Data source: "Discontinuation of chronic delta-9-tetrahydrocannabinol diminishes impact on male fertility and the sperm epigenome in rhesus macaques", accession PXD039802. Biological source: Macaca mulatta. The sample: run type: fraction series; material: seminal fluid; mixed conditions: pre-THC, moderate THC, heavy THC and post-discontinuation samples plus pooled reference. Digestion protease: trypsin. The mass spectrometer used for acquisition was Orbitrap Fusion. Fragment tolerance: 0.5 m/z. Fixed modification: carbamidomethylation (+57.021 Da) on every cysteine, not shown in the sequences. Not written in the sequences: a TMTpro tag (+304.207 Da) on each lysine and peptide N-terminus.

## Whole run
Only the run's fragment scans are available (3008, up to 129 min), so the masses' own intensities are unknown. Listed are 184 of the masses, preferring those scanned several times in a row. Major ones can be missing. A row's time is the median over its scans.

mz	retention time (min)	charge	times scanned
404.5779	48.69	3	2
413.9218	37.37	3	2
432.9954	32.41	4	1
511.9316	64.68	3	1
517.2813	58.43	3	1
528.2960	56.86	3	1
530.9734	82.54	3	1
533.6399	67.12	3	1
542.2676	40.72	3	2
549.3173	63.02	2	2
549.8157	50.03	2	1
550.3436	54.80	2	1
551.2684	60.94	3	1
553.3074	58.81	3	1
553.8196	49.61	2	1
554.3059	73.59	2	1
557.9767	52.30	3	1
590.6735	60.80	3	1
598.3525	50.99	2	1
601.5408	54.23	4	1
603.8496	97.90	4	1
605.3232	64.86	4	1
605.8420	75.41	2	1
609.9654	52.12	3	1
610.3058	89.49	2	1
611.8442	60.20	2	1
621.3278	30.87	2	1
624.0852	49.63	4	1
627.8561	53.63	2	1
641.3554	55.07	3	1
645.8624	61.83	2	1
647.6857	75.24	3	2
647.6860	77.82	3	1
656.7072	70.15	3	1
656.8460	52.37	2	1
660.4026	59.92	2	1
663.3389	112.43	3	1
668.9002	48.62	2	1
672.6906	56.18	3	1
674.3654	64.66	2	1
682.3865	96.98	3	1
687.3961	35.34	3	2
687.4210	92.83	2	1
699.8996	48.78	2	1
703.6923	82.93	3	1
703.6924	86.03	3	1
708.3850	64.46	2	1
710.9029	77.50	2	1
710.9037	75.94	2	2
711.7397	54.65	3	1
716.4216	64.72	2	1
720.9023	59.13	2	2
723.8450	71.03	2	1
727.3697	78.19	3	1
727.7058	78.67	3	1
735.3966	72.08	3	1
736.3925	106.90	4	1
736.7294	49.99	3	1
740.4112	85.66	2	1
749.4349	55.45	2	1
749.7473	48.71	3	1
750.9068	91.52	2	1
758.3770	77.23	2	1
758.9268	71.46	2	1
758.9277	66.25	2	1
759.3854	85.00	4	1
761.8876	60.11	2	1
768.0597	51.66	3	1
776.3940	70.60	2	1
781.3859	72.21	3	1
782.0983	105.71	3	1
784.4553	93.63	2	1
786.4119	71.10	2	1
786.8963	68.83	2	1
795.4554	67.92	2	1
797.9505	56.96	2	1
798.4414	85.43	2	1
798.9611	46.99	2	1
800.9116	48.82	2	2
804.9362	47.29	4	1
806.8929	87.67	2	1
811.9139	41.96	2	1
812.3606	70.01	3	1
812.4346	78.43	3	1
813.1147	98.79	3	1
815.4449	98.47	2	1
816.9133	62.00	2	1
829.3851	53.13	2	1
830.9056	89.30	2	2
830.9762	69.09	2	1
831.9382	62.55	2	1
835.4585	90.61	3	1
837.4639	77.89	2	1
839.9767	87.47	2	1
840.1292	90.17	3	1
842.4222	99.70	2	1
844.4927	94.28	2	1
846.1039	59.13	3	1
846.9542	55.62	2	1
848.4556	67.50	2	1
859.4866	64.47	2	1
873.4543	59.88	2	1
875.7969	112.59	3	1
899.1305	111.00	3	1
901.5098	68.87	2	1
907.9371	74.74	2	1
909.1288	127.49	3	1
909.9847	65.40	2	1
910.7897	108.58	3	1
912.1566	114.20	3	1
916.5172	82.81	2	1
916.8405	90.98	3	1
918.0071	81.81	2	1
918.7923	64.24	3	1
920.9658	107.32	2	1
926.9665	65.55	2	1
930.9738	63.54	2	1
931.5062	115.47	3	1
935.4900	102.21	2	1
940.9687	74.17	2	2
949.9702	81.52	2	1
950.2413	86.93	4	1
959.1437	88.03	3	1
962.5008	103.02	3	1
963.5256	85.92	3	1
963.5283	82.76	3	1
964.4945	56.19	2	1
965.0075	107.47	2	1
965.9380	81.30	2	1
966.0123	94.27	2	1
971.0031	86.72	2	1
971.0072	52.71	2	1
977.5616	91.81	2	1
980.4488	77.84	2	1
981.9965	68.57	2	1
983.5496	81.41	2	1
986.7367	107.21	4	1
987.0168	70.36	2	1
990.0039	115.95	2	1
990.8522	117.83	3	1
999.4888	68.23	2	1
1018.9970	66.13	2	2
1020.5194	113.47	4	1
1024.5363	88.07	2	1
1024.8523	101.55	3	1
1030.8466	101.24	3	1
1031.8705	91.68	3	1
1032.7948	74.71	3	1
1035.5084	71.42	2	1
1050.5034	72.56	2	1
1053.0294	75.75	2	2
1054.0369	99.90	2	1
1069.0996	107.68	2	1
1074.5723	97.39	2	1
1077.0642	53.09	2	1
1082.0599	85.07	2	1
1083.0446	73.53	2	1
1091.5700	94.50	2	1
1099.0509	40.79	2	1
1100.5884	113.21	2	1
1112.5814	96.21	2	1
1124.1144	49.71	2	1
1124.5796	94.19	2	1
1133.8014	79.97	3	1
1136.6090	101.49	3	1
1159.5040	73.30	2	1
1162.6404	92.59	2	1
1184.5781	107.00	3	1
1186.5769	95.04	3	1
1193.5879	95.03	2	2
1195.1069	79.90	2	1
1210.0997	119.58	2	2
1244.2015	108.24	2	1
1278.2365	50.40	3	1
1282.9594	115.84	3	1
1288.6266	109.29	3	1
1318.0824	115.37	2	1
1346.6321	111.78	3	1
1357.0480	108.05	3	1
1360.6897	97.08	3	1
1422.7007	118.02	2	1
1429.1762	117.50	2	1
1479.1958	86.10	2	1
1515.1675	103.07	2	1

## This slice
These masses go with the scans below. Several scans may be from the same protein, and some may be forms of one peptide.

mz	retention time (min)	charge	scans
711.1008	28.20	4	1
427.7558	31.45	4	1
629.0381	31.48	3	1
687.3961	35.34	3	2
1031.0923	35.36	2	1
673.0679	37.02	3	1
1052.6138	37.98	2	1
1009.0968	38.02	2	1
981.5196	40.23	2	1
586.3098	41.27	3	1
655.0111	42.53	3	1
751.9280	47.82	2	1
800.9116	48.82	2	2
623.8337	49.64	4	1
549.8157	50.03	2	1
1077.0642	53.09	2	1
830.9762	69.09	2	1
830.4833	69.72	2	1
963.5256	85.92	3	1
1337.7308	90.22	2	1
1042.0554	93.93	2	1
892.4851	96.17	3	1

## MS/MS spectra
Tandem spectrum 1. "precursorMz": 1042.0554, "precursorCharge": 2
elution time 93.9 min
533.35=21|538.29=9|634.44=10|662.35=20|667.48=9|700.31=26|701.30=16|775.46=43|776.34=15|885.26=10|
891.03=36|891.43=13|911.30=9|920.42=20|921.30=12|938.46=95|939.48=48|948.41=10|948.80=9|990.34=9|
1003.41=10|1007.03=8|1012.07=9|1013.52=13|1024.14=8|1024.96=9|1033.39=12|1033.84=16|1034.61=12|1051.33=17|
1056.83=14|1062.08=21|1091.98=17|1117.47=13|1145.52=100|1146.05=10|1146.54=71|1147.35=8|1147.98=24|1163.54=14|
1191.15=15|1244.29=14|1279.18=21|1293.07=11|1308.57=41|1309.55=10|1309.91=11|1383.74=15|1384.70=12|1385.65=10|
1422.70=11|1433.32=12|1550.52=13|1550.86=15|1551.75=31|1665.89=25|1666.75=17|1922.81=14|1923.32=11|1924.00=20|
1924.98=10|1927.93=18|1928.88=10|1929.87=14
Suggested sequence: LDELYPQGYPESVIR
Confidence: 99%
Interpreted peaks: b2 533.35, a3 634.44, b3 662.35, y6 700.31, b4 775.46, b4 isotope 776.34, y8 920.42, y8 isotope 921.30, b5 938.46, b5 isotope 939.48, y10 1145.52, b7 1163.54, y11 1308.57, y11 isotope 1309.55, b9 1383.74, b9 isotope 1384.70, y13 1550.86, y14 1665.89, y14 isotope 1666.75

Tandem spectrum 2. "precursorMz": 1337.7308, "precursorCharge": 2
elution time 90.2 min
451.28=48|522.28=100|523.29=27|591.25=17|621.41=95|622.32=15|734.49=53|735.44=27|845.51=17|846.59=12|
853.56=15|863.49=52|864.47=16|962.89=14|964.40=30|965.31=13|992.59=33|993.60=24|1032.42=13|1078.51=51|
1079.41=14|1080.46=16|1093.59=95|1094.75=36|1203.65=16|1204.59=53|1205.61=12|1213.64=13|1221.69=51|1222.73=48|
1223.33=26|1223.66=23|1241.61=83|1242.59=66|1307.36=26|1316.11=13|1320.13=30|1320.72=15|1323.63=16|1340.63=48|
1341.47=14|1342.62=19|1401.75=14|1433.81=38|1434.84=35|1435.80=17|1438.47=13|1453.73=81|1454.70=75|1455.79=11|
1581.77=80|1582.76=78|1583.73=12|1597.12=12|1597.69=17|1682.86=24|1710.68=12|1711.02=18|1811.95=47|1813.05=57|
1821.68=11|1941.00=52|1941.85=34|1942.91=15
Suggested sequence: TQGGSQTNYVLQTEELVAK
Confidence: 99%
Interpreted peaks: y1 451.28, y2 522.28, y2 isotope 523.29, b3 591.25, y3 621.41, y3 isotope 622.32, y4 734.49, y5-H2O or b6-H2O 845.51, y5 863.49, y5 isotope 864.47, b7 964.40, b7 isotope 965.31, y6 992.59, y6 isotope 993.60, b8 1078.51, b8 isotope 1079.41, y7 1093.59, y7 isotope 1094.75, y8-H2O 1203.65, y8 1221.69, y8 isotope 1222.73, b9 1241.61, b9 isotope 1242.59, b10-NH3 1323.63, b10 1340.63, b10 isotope 1341.47, y10 1433.81, y10 isotope 1434.84, b11 1453.73, b11 isotope 1454.70, b12 1581.77, b12 isotope 1582.76, b13 1682.86, y12 1711.02, y13 1811.95, y13 isotope 1813.05, b15 1941.00, b15 isotope 1941.85

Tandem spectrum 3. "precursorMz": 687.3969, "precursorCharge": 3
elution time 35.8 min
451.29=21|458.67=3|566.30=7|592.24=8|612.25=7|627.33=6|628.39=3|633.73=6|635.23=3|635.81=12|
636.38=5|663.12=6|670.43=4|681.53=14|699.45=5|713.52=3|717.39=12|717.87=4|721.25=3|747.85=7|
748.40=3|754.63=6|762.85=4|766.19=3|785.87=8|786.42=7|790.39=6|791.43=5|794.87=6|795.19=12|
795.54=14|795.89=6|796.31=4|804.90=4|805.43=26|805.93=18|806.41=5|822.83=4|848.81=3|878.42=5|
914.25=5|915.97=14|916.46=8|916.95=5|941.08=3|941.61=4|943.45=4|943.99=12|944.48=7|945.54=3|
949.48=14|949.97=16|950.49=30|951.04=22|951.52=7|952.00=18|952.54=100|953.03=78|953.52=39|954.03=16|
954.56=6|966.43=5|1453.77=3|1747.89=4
Suggested sequence: GQHYSGQKDK
Confidence: 99%
Interpreted peaks: y1 451.29, y2 566.30, b3 627.33, b3 isotope 628.39, y6++ 635.81, precursor-H2O+++ 681.53, y7++ 717.39, b8++ 747.85, y8++ 785.87, b4 790.39, b9++ 805.43, b6-H2O 916.46

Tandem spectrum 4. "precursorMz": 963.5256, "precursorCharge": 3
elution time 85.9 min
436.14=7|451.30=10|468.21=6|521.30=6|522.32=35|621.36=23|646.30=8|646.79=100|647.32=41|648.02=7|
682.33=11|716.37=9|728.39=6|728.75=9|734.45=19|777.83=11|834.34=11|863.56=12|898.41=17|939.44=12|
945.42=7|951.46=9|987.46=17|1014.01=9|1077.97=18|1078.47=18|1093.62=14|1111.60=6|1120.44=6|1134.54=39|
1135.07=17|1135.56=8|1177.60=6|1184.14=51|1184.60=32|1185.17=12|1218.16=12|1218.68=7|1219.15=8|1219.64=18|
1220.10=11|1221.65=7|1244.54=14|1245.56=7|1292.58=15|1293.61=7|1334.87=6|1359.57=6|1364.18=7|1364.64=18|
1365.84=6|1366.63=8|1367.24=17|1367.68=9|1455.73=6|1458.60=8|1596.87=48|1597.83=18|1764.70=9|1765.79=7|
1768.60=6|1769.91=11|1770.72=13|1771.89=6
Compared with scan 2, this peptide measures about 214.11 Da heavier. Recurring here: that scan's y1, y2, y3, y4, y5, y7 and y8. Shifted by that mass: scan 2's b8 to 1292.58 (b10 here), b9 to 1455.73 (b11 here).
Suggested sequence: GRTQGGSQTN(deam)YVLQTEELVAK
Confidence: 85%
Other candidates: something else, probability 15%
Interpreted peaks: y1 451.30, y2 522.32, y3 621.36, b10++ 646.79, y4-H2O 716.37, b11++ 728.75, y4 734.45, b12++ 777.83, b13++ 834.34, y5 863.56, b17++ 1078.47, y7 1093.62, b18++ 1134.54, b9 1177.60, b19++ 1184.14, b20++ 1219.64, y8 1221.65, b10 1292.58, b10 isotope 1293.61, y9 1334.87, b11 1455.73, y11 1596.87, y11 isotope 1597.83

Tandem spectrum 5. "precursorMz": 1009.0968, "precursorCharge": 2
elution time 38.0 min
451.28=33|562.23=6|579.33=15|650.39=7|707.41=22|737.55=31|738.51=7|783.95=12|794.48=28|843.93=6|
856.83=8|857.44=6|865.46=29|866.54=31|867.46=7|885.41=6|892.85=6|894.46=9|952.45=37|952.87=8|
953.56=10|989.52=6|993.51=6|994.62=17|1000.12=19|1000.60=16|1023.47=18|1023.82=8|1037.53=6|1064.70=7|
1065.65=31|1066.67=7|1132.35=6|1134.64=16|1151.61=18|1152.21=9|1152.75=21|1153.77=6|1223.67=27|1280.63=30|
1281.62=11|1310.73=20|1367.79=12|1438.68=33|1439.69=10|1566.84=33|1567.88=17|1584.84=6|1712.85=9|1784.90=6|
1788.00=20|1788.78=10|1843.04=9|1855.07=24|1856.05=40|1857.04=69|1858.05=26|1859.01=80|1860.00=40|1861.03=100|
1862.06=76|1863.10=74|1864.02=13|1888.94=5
Suggested sequence: KEQASASGAQK
Confidence: 99%
Interpreted peaks: y1 451.28, y2-NH3 562.23, y2 579.33, y3 650.39, y4 707.41, b1 737.55, b1 isotope 738.51, b10++ 783.95, y5 794.48, y6 865.46, b2 866.54, b2 isotope 867.46, y7 952.45, b3 994.62, precursor-H2O++ 1000.12, y8 1023.47, a4 1037.53, b4 1065.65, b4 isotope 1066.67, b5-H2O 1134.64, y9 1151.61, b5 1152.75, b5 isotope 1153.77, b6 1223.67, y10 1280.63, y10 isotope 1281.62, b7 1310.73, b8 1367.79, b9 1438.68, b9 isotope 1439.69, b10 1566.84, b10 isotope 1567.88

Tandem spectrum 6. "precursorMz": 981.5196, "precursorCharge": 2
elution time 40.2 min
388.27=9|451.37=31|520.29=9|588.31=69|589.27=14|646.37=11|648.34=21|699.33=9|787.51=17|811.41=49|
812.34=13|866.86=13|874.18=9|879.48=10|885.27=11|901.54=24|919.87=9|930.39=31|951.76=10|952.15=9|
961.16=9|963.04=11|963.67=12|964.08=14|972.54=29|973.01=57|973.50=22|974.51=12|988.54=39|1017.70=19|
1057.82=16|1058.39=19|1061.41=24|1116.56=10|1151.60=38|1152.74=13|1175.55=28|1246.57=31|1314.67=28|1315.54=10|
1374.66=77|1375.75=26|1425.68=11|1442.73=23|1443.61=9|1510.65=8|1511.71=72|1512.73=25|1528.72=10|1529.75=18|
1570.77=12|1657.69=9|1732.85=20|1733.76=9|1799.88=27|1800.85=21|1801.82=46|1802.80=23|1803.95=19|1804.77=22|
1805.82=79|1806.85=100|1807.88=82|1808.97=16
Suggested sequence: SQQYYSNAQHK
Confidence: 99%
Interpreted peaks: y1 or y5++ 451.37, b2 520.29, y2 588.31, y2 isotope 589.27, b3 648.34, y3-NH3 699.33, y4 787.51, b4 811.41, b4 isotope 812.34, y5 901.54, precursor-H2O++ 972.54, b5 974.51, y6 988.54, b6 1061.41, y7 1151.60, y7 isotope 1152.74, b7 1175.55, b8 1246.57, y8 1314.67, y8 isotope 1315.54, b9 1374.66, b9 isotope 1375.75, y9-NH3 1425.68, y9 1442.73, y9 isotope 1443.61, b10 1511.71, b10 isotope 1512.73, y10 1570.77

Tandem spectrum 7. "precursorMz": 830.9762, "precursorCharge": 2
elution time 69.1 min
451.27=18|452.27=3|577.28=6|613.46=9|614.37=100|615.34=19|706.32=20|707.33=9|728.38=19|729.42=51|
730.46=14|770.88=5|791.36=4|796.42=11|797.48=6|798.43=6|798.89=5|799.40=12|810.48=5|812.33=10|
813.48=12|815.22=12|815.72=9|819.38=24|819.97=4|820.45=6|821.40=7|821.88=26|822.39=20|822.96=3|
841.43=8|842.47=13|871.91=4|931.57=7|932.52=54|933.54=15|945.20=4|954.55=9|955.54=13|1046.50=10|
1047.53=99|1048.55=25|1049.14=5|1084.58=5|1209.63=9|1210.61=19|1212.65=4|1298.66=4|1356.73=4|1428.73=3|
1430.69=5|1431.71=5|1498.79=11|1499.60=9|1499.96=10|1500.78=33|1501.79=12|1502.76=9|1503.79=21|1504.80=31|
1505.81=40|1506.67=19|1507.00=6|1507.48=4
Suggested sequence: GSQELLN(deam)YK
Confidence: 98%
Interpreted peaks: y1 451.27, y1 isotope 452.27, b3 577.28, y2 614.37, y2 isotope 615.34, b4 706.32, b4 isotope 707.33, y3 729.42, y3 isotope 730.46, a5 791.36, b5 819.38, precursor-H2O++ 821.88, y4 842.47, b6 932.52, b6 isotope 933.54, y5 955.54, b7 1047.53, b7 isotope 1048.55, y6 1084.58, b8 1210.61, y7 1212.65

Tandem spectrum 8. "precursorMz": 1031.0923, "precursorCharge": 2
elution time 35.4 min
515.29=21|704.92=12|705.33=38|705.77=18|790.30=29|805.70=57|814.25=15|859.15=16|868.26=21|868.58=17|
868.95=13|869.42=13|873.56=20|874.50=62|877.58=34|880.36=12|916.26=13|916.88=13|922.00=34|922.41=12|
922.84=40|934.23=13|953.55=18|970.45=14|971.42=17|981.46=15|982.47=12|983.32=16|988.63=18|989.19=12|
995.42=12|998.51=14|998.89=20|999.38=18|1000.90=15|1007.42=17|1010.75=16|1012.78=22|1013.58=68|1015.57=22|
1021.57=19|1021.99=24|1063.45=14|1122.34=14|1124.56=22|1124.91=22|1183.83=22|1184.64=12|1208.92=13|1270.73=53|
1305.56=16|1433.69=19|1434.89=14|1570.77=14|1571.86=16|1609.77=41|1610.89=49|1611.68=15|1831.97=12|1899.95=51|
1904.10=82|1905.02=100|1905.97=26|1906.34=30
Suggested sequence: GQHYSGQKDK as its M+1 isotope
Confidence: 99%
Interpreted peaks: b4 790.30, b9++ 805.70, b5 877.58, y3 998.89, precursor-H2O++ 1021.57, y5 1183.83, y5 isotope 1184.64, y6 1270.73, y7 1433.69, y7 isotope 1434.89, y8 1570.77, y8 isotope 1571.86, b9 1609.77, b9 isotope 1610.89

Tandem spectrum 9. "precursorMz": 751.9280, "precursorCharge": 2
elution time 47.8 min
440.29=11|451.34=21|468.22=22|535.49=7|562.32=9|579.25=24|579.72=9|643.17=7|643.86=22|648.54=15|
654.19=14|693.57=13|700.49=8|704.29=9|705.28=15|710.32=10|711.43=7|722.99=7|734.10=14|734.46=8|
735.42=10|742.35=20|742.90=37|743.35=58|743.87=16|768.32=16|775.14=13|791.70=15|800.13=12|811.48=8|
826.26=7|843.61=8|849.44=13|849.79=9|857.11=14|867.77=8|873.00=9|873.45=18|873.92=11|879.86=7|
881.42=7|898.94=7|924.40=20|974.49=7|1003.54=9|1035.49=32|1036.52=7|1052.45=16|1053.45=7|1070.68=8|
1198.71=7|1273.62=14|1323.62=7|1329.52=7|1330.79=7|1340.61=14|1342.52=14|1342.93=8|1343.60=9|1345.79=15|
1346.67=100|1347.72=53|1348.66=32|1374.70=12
Suggested sequence: YGENGVQK
Confidence: 98%
Interpreted peaks: a1 440.29, y1 451.34, b1 468.22, y2-NH3 562.32, y2 579.25, b3 654.19, y4 735.42, precursor-H2O++ 742.90, b4 768.32, y5 849.44, b6 924.40, y7 1035.49, y7 isotope 1036.52, b7 1052.45, b7 isotope 1053.45

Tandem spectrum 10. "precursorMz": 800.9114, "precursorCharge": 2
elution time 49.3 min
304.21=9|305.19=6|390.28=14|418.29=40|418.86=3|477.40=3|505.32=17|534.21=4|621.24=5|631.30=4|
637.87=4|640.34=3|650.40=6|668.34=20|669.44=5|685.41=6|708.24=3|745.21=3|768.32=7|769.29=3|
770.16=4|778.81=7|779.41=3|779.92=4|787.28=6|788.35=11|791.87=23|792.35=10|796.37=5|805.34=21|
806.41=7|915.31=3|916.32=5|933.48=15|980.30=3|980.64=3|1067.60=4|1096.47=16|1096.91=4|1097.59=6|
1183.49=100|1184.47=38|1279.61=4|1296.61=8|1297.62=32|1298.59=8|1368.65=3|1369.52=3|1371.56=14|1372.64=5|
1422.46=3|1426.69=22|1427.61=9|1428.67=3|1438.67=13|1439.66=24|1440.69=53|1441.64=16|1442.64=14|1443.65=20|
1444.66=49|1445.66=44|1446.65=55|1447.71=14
Suggested sequence: ISYQPSSTEER
Confidence: 99%
Interpreted peaks: y2 304.21, a1 390.28, b1 418.29, a2 477.40, b2 505.32, y4 534.21, y5 621.24, a3 640.34, b3-H2O 650.40, b3 668.34, b3 isotope 669.44, y6 708.24, b4-NH3 779.41, y7-H2O 787.28, y7-NH3 788.35, precursor-H2O++ 791.87, b4 796.37, y7 805.34, y7 isotope 806.41, y8-H2O 915.31, y8-NH3 916.32, y8 933.48, b6 980.64, b7 1067.60, y9 1096.47, y10 1183.49, y10 isotope 1184.47, b9-H2O 1279.61, b9 1297.62, b9 isotope 1298.59, b10 1426.69, b10 isotope 1427.61

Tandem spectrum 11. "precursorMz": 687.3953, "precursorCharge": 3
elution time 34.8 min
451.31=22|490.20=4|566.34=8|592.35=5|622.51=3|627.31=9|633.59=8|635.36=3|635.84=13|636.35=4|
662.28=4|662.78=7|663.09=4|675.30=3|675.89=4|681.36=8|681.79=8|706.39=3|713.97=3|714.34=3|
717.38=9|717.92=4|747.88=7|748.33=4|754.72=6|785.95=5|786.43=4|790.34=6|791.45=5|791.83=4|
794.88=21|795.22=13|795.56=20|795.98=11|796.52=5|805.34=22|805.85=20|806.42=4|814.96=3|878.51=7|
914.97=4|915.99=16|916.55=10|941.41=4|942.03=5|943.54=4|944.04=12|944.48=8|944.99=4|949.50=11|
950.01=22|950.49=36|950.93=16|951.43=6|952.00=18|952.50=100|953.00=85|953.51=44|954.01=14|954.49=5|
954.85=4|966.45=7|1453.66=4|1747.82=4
Same precursor as scan 3. Recurring here: scan 3's b4, b8++, b9++, y1, y2, y6++, y7++ and y8++.
Suggested sequence: GQHYSGQKDK
Confidence: 90%
Interpreted peaks: y1 451.31, b2 490.20, y2 566.34, y5++ 592.35, b3 627.31, y6++ 635.84, precursor-H2O+++ 681.36, y7++ 717.38, b8++ 747.88, y8++ 785.95, b4 790.34, b9++ 805.34, b6-H2O 916.55

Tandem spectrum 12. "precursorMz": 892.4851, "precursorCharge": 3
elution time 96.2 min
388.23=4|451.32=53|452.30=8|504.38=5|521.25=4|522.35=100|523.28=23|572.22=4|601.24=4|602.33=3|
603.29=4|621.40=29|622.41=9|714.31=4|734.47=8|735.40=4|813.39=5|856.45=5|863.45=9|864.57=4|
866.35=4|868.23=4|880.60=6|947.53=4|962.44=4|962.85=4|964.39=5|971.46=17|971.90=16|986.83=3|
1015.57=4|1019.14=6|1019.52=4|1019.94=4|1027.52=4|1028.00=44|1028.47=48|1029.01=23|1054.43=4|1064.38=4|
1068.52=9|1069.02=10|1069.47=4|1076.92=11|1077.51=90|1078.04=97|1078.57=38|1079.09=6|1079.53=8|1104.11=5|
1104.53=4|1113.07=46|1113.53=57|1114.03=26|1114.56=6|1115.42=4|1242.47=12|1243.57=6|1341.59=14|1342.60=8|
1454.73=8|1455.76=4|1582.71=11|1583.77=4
Compared with scan 2, this peptide measures about 0.99 Da heavier. The peaks in common include scan 2's b7, y1, y2, y3 and y4.
Suggested sequence: TQGGSQTN(deam)YVLQTEELVAK
Confidence: 55%
Other candidates: TQ(deam)GGSQTNYVLQTEELVAK, probability 30%; TQGGSQ(deam)TNYVLQTEELVAK, probability 10%
Interpreted peaks for the first candidate: y1 451.32, y1 isotope 452.30, y2-H2O 504.38, y2 522.35, y2 isotope 523.28, y3-H2O 603.29, y3 621.40, y3 isotope 622.41, y4 734.47, b5 735.40, y12++ 856.45, b6 or y5 863.45, b7-NH3 947.53, b7 964.39, b15++ 971.90, b16-H2O++ 1019.14, b16++ 1028.47, b17-H2O++ 1068.52, b17++ 1078.04, b8 1079.53, b18-H2O++ 1104.11, b18++ 1113.53, b9 1242.47, b9 isotope 1243.57, b10 1341.59, b10 isotope 1342.60, b11 1454.73, b11 isotope 1455.76, b12 1582.71, b12 isotope 1583.77

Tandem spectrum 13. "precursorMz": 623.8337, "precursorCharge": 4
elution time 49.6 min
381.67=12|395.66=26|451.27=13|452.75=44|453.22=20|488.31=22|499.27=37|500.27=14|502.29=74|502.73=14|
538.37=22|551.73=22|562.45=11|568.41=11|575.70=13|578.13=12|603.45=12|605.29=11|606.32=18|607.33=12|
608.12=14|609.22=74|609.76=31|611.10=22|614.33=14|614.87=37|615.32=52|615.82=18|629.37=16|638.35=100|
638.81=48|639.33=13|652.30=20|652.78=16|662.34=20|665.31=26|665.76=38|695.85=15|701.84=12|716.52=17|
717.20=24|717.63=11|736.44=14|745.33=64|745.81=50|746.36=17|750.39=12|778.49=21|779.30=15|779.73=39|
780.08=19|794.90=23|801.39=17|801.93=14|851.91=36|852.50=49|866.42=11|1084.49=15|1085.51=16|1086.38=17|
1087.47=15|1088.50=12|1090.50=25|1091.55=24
Suggested sequence: GHYQNVVDVREEHSSK
Confidence: 99%
Interpreted peaks: y1 451.27, b5++ 452.75, b2 499.27, b2 isotope 500.27, b6++ 502.29, y2 538.37, b8++ 609.22, y8++ 638.35, b3 662.34, y14+++ 665.76, y9++ 695.85, y10++ 745.33, y11++ 794.90, b11++ 801.39, y12++ 851.91, b7-H2O 1084.49

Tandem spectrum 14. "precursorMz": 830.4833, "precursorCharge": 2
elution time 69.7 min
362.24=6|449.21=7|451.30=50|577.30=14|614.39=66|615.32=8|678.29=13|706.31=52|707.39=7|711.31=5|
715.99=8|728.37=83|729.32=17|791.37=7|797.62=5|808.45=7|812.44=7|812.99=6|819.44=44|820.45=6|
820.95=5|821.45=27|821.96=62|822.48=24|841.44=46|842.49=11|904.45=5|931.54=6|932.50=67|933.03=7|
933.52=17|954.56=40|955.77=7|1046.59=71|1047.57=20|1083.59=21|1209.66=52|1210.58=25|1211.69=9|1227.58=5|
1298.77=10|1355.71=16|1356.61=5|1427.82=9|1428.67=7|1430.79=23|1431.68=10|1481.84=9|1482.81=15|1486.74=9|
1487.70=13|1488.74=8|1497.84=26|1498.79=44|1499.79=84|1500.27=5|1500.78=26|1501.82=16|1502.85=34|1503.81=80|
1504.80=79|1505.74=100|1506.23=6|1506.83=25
Against scan 7, the neutral mass is about 0.99 Da lighter. Shared peaks include that scan's b3, b4, b5, b6, y1 and y2.
Suggested sequence: GSQELLNYK
Confidence: 99%
Interpreted peaks: b1 362.24, b2 449.21, y1 451.30, b3 577.30, y2 614.39, y2 isotope 615.32, b4 706.31, b4 isotope 707.39, y3-NH3 711.31, y3 728.37, y3 isotope 729.32, a5 791.37, b5 819.44, b5 isotope 820.45, precursor-H2O++ 821.45, y4 841.44, y4 isotope 842.49, a6 904.45, b6 932.50, y5 954.56, b7 1046.59, b7 isotope 1047.57, y6 1083.59, b8 1209.66, b8 isotope 1210.58, y7 1211.69, y8 1298.77

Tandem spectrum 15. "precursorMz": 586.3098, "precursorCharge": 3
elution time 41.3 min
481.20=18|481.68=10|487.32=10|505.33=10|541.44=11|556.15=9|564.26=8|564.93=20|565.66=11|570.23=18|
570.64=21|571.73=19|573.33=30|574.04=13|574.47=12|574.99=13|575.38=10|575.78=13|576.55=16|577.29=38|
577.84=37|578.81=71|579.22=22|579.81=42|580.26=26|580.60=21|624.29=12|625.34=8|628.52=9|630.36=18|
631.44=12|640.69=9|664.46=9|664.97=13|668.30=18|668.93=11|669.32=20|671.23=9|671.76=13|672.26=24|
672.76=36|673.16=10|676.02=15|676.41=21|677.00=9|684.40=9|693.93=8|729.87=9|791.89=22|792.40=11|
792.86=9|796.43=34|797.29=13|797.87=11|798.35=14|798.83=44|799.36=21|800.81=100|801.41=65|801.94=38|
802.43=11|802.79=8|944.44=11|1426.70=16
Relative to scan 10, this peptide measures about 156.10 Da heavier. Recurring here: that scan's b2, b3, b4 and b10.
Suggested sequence: ISYQPSSTEERR
Confidence: 90%
Interpreted peaks: y8++ 481.20, b2-H2O 487.32, b2 505.33, b3 668.30, y5-H2O 672.26, b11++ 791.89, b4 796.43, b4 isotope 797.29, b10 1426.70

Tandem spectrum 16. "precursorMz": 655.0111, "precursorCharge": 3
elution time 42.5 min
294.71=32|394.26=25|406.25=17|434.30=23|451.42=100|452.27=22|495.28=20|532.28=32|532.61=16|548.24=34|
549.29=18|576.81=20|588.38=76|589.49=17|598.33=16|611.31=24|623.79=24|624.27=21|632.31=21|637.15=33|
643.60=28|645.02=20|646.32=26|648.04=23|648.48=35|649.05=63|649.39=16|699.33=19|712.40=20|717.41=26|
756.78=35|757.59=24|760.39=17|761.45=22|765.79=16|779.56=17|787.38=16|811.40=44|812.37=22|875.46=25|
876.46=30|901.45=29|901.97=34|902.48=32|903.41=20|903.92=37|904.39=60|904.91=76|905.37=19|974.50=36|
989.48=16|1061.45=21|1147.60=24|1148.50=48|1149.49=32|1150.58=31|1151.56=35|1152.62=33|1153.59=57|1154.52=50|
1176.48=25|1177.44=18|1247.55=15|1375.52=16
Relative to scan 6, this peptide measures about 0.99 Da heavier. Recurring here: that scan's b3, b4, b5, b6, y2 and y4.
Suggested sequence: SQQYYSN(deam)AQHK
Confidence: 98%
Interpreted peaks: y2++ 294.71, y4++ 394.26, b4++ 406.25, y1-NH3 434.30, y1 451.42, y1 isotope 452.27, y6++ 495.28, y7++ 576.81, y2 588.38, y2 isotope 589.49, b8++ 624.27, b3 648.48, precursor-H2O+++ 649.05, b10++ 756.78, y4 787.38, b4 811.40, b4 isotope 812.37, y5 902.48, y5 isotope 903.41, b5 974.50, y6 989.48, b6 1061.45, b7 1176.48, b7 isotope 1177.44, b8 1247.55, b9 1375.52

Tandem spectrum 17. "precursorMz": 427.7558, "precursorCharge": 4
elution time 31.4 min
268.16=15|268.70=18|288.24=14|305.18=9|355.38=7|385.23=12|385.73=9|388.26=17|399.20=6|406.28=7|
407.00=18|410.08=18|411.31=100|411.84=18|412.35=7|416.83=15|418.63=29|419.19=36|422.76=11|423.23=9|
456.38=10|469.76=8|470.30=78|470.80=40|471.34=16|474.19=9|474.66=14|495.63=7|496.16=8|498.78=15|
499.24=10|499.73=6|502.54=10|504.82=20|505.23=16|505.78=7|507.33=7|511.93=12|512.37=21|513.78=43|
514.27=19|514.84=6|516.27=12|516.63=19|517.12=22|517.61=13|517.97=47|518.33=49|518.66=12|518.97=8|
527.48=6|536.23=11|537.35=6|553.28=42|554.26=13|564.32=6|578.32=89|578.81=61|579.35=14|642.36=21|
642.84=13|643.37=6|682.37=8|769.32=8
Suggested sequence: TTKSEQHLR
Confidence: 99%
Interpreted peaks: y2 288.24, y6++ 385.23, b1 406.28, b3++ 470.30, b2 507.33, b4++ 513.78, y4 553.28, y4 isotope 554.26, b5++ 578.32, b6++ 642.36, y5 682.37, y6 769.32

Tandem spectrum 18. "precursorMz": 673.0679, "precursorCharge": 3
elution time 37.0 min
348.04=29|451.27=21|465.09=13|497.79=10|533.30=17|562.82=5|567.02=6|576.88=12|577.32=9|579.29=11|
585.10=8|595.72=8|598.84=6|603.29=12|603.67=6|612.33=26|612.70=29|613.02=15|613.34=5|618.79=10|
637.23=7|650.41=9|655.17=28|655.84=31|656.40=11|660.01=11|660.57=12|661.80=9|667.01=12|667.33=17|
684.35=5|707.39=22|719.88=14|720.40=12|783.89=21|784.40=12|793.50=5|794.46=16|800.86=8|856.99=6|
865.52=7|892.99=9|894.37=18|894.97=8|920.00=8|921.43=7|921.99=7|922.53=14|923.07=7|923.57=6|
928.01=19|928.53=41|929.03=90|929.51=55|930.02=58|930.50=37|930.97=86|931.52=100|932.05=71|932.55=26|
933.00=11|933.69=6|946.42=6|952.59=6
The same neutral mass as scan 5, at another charge. Recurring here: scan 5's b10++, y1, y2, y3, y4, y5, y6 and y7.
Suggested sequence: KEQASASGAQK
Confidence: 99%
Interpreted peaks: y1 451.27, b3++ 497.79, b4++ 533.30, y2 579.29, b6++ 612.70, y3 650.41, b7++ 655.84, precursor-H2O+++ 667.33, b8++ 684.35, y4 707.39, b9++ 719.88, b10++ 783.89, y5 794.46, y6 865.52, y7 952.59

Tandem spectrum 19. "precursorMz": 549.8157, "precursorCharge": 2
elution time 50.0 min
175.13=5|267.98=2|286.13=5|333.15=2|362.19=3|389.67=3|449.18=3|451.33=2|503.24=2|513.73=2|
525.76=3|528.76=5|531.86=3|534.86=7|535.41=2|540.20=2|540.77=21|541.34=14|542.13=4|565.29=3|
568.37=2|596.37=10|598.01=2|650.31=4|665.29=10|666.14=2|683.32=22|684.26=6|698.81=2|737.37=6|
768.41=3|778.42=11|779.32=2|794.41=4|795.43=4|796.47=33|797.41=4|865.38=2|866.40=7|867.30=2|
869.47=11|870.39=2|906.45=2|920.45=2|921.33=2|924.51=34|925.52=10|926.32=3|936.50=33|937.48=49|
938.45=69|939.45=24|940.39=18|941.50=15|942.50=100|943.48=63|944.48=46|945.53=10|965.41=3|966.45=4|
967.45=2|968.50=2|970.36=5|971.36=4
Suggested sequence: GSFSIQR
Confidence: 99%
Interpreted peaks: y1 175.13, y2-NH3 286.13, b1 362.19, b2 449.18, precursor-H2O++ 540.77, a3 568.37, b3 596.37, y5 650.31, b4-H2O 665.29, b4-H2O isotope 666.14, b4 683.32, b4 isotope 684.26, y6 737.37, b5-H2O 778.42, b5-H2O isotope 779.32, b5 796.47, b5 isotope 797.41, b6 924.51, b6 isotope 925.52

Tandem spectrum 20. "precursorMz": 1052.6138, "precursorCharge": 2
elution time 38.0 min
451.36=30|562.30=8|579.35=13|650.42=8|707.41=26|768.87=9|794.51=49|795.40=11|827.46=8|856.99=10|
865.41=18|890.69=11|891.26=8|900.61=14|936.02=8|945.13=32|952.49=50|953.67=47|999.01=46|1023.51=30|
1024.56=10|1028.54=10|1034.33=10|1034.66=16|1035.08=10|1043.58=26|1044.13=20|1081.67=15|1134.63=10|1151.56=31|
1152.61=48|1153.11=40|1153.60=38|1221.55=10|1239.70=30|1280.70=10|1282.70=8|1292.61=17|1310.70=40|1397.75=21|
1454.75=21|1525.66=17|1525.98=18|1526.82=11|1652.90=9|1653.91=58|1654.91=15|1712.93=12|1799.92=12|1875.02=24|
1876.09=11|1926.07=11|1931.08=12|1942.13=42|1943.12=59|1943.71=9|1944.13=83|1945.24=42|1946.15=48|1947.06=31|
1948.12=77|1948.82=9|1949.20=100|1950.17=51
Compared with scan 18, this peptide measures about 87.03 Da heavier. Shared peaks include that scan's y1, y2, y3, y4, y5, y6 and y7. Moved by the same mass, divided by the ion's charge: scan 18's b10++ to 827.46 (b11++ here).
Suggested sequence: SKEQASASGAQK
Confidence: 99%
Interpreted peaks: y1 451.36, y2-NH3 562.30, y2 579.35, y3 650.42, y4 707.41, y5 794.51, y5 isotope 795.40, b11++ 827.46, y11++ 856.99, y6 865.41, y7 952.49, y8 1023.51, y8 isotope 1024.56, precursor-H2O++ 1043.58, b4 1081.67, b5-H2O or y9-NH3 1134.63, y9 1151.56, b5 1152.61, b6 1239.70, y10 1280.70, a7 1282.70, b7 1310.70, b8 1397.75, b9 1454.75, b11 1653.91, b11 isotope 1654.91, y11 1712.93

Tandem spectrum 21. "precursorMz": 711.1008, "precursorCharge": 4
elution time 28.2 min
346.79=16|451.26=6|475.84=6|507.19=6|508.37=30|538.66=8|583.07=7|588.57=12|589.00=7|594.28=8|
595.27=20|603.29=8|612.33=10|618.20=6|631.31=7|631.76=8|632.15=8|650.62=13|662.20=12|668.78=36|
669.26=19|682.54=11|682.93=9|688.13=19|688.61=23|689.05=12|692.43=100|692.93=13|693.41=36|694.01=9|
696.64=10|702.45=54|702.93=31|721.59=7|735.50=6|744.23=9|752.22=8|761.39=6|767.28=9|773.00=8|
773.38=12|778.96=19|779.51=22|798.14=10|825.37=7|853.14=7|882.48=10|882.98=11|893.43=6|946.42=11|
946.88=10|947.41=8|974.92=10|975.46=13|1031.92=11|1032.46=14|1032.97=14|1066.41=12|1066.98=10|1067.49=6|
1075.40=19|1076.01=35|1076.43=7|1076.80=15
Suggested sequence: GGQDHHGTQNPSQDQGNSPSGK
Confidence: 99%
Interpreted peaks: y4++ 346.79, y1 451.26, y7++ 475.84, y2 508.37, y3 595.27, b4 662.20, b10++ 668.78, b17+++ 688.61, y4 692.43, y5 779.51, b14++ 882.48, y6 893.43, b15++ 946.42, b16++ 974.92, b17++ 1032.46, b18-H2O++ or a8 1066.41, b18++ 1075.40

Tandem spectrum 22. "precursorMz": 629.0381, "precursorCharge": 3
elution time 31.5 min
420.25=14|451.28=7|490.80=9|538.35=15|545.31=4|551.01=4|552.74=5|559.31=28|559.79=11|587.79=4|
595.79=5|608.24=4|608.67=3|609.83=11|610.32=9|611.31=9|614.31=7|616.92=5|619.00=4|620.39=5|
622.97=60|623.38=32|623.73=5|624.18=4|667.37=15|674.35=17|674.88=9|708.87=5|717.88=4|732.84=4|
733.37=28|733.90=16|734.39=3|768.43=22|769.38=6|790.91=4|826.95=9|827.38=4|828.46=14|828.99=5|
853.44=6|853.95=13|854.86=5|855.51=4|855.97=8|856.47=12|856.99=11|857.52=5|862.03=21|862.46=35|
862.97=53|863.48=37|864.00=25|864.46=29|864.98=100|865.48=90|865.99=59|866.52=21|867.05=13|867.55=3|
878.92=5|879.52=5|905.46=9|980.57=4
Suggested sequence: DKQHTESK
Confidence: 99%
Interpreted peaks: b1 420.25, y1 451.28, b3++ 490.80, y2 538.35, b4++ 559.31, b5++ 609.83, precursor-H2O+++ 622.97, y3 667.37, b6++ 674.35, b7++ 717.88, y7++ 733.37, y4 768.43, y4 isotope 769.38, y5 905.46, b3 980.57

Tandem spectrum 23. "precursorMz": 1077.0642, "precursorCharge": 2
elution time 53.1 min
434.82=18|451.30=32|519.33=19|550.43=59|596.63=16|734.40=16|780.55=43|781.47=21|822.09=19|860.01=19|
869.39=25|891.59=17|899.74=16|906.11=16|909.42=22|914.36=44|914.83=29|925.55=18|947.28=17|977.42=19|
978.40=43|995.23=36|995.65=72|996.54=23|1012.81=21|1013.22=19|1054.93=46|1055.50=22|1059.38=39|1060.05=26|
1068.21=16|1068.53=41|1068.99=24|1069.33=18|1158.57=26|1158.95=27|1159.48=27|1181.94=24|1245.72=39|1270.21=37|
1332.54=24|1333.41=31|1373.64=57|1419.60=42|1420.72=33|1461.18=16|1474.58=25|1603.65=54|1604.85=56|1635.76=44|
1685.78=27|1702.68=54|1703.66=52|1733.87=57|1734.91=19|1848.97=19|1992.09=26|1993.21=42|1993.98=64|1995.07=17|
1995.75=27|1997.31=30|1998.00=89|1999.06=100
Suggested sequence: DVSQSSSYSQTEVK
Confidence: 99%
Interpreted peaks: y1 451.30, b2 519.33, y2 550.43, b4 734.40, y4 780.55, y4 isotope 781.47, y5-NH3 or b6-NH3 891.59, b7-H2O or y6-H2O 977.42, y6 995.65, y6 isotope 996.54, precursor-H2O++ 1068.21, precursor-NH3++ 1068.99, y7 or b8 1158.57, y8 1245.72, y9 1332.54, b10 1373.64, y10 1419.60, y10 isotope 1420.72, b11 1474.58, b12 1603.65, b12 isotope 1604.85, b13-NH3 1685.78, b13 1702.68, b13 isotope 1703.66, y13 1733.87, y13 isotope 1734.91

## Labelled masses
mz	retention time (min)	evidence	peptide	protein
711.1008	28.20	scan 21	GGQDHHGTQNPSQDQGNSPSGK	Semenogelin II (A0A5F8AN13)
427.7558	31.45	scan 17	TTKSEQHLR	Semenogelin II (A0A5F8AN13)
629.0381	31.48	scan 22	DKQHTESK	Semenogelin II (A0A5F8AN13)
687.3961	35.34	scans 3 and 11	GQHYSGQKDK	Semenogelin II (A0A5F8AN13)
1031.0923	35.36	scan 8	GQHYSGQKDK as its M+1 isotope	Semenogelin II (A0A5F8AN13)
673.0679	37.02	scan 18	KEQASASGAQK	Semenogelin II (A0A5F8AN13)
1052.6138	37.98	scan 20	SKEQASASGAQK	Semenogelin II (A0A5F8AN13)
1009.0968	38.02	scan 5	KEQASASGAQK	Semenogelin II (A0A5F8AN13)
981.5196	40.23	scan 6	SQQYYSNAQHK	Semenogelin II (A0A5F8AN13)
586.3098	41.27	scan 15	ISYQPSSTEERR	Semenogelin II (A0A5F8AN13)
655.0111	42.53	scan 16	SQQYYSN(deam)AQHK	Semenogelin II (A0A5F8AN13)
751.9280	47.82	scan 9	YGENGVQK	Semenogelin II (A0A5F8AN13)
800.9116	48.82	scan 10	ISYQPSSTEER	Semenogelin II (A0A5F8AN13)
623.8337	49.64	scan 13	GHYQNVVDVREEHSSK	Semenogelin II (A0A5F8AN13)
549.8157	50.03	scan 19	GSFSIQR	Semenogelin II (A0A5F8AN13)
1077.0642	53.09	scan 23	DVSQSSSYSQTEVK	Semenogelin II (A0A5F8AN13)
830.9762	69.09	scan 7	GSQELLN(deam)YK	Semenogelin II (A0A5F8AN13)
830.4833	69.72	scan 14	GSQELLNYK	Semenogelin II (A0A5F8AN13)
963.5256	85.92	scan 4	GRTQGGSQTN(deam)YVLQTEELVAK	Semenogelin II (A0A5F8AN13)
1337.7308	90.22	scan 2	TQGGSQTNYVLQTEELVAK	Semenogelin II (A0A5F8AN13)
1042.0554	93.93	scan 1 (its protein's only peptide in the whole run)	LDELYPQGYPESVIR	MSLN (rests on one peptide)
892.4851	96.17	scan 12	TQGGSQTN(deam)YVLQTEELVAK (site uncertain)	Semenogelin II (A0A5F8AN13)

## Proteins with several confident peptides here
- Scans 2, 3, 4, 5, 6, 7, 8, 9, 10, 11, 12, 13, 14, 15, 16, 17, 18, 19, 20, 21, 22 and 23: 16 peptides of Semenogelin II (A0A5F8AN13). These scans cover residues 39-61, 76-104, 126-147, 166-198, 212-227, 280-291 and 294-315 of its 756 residues.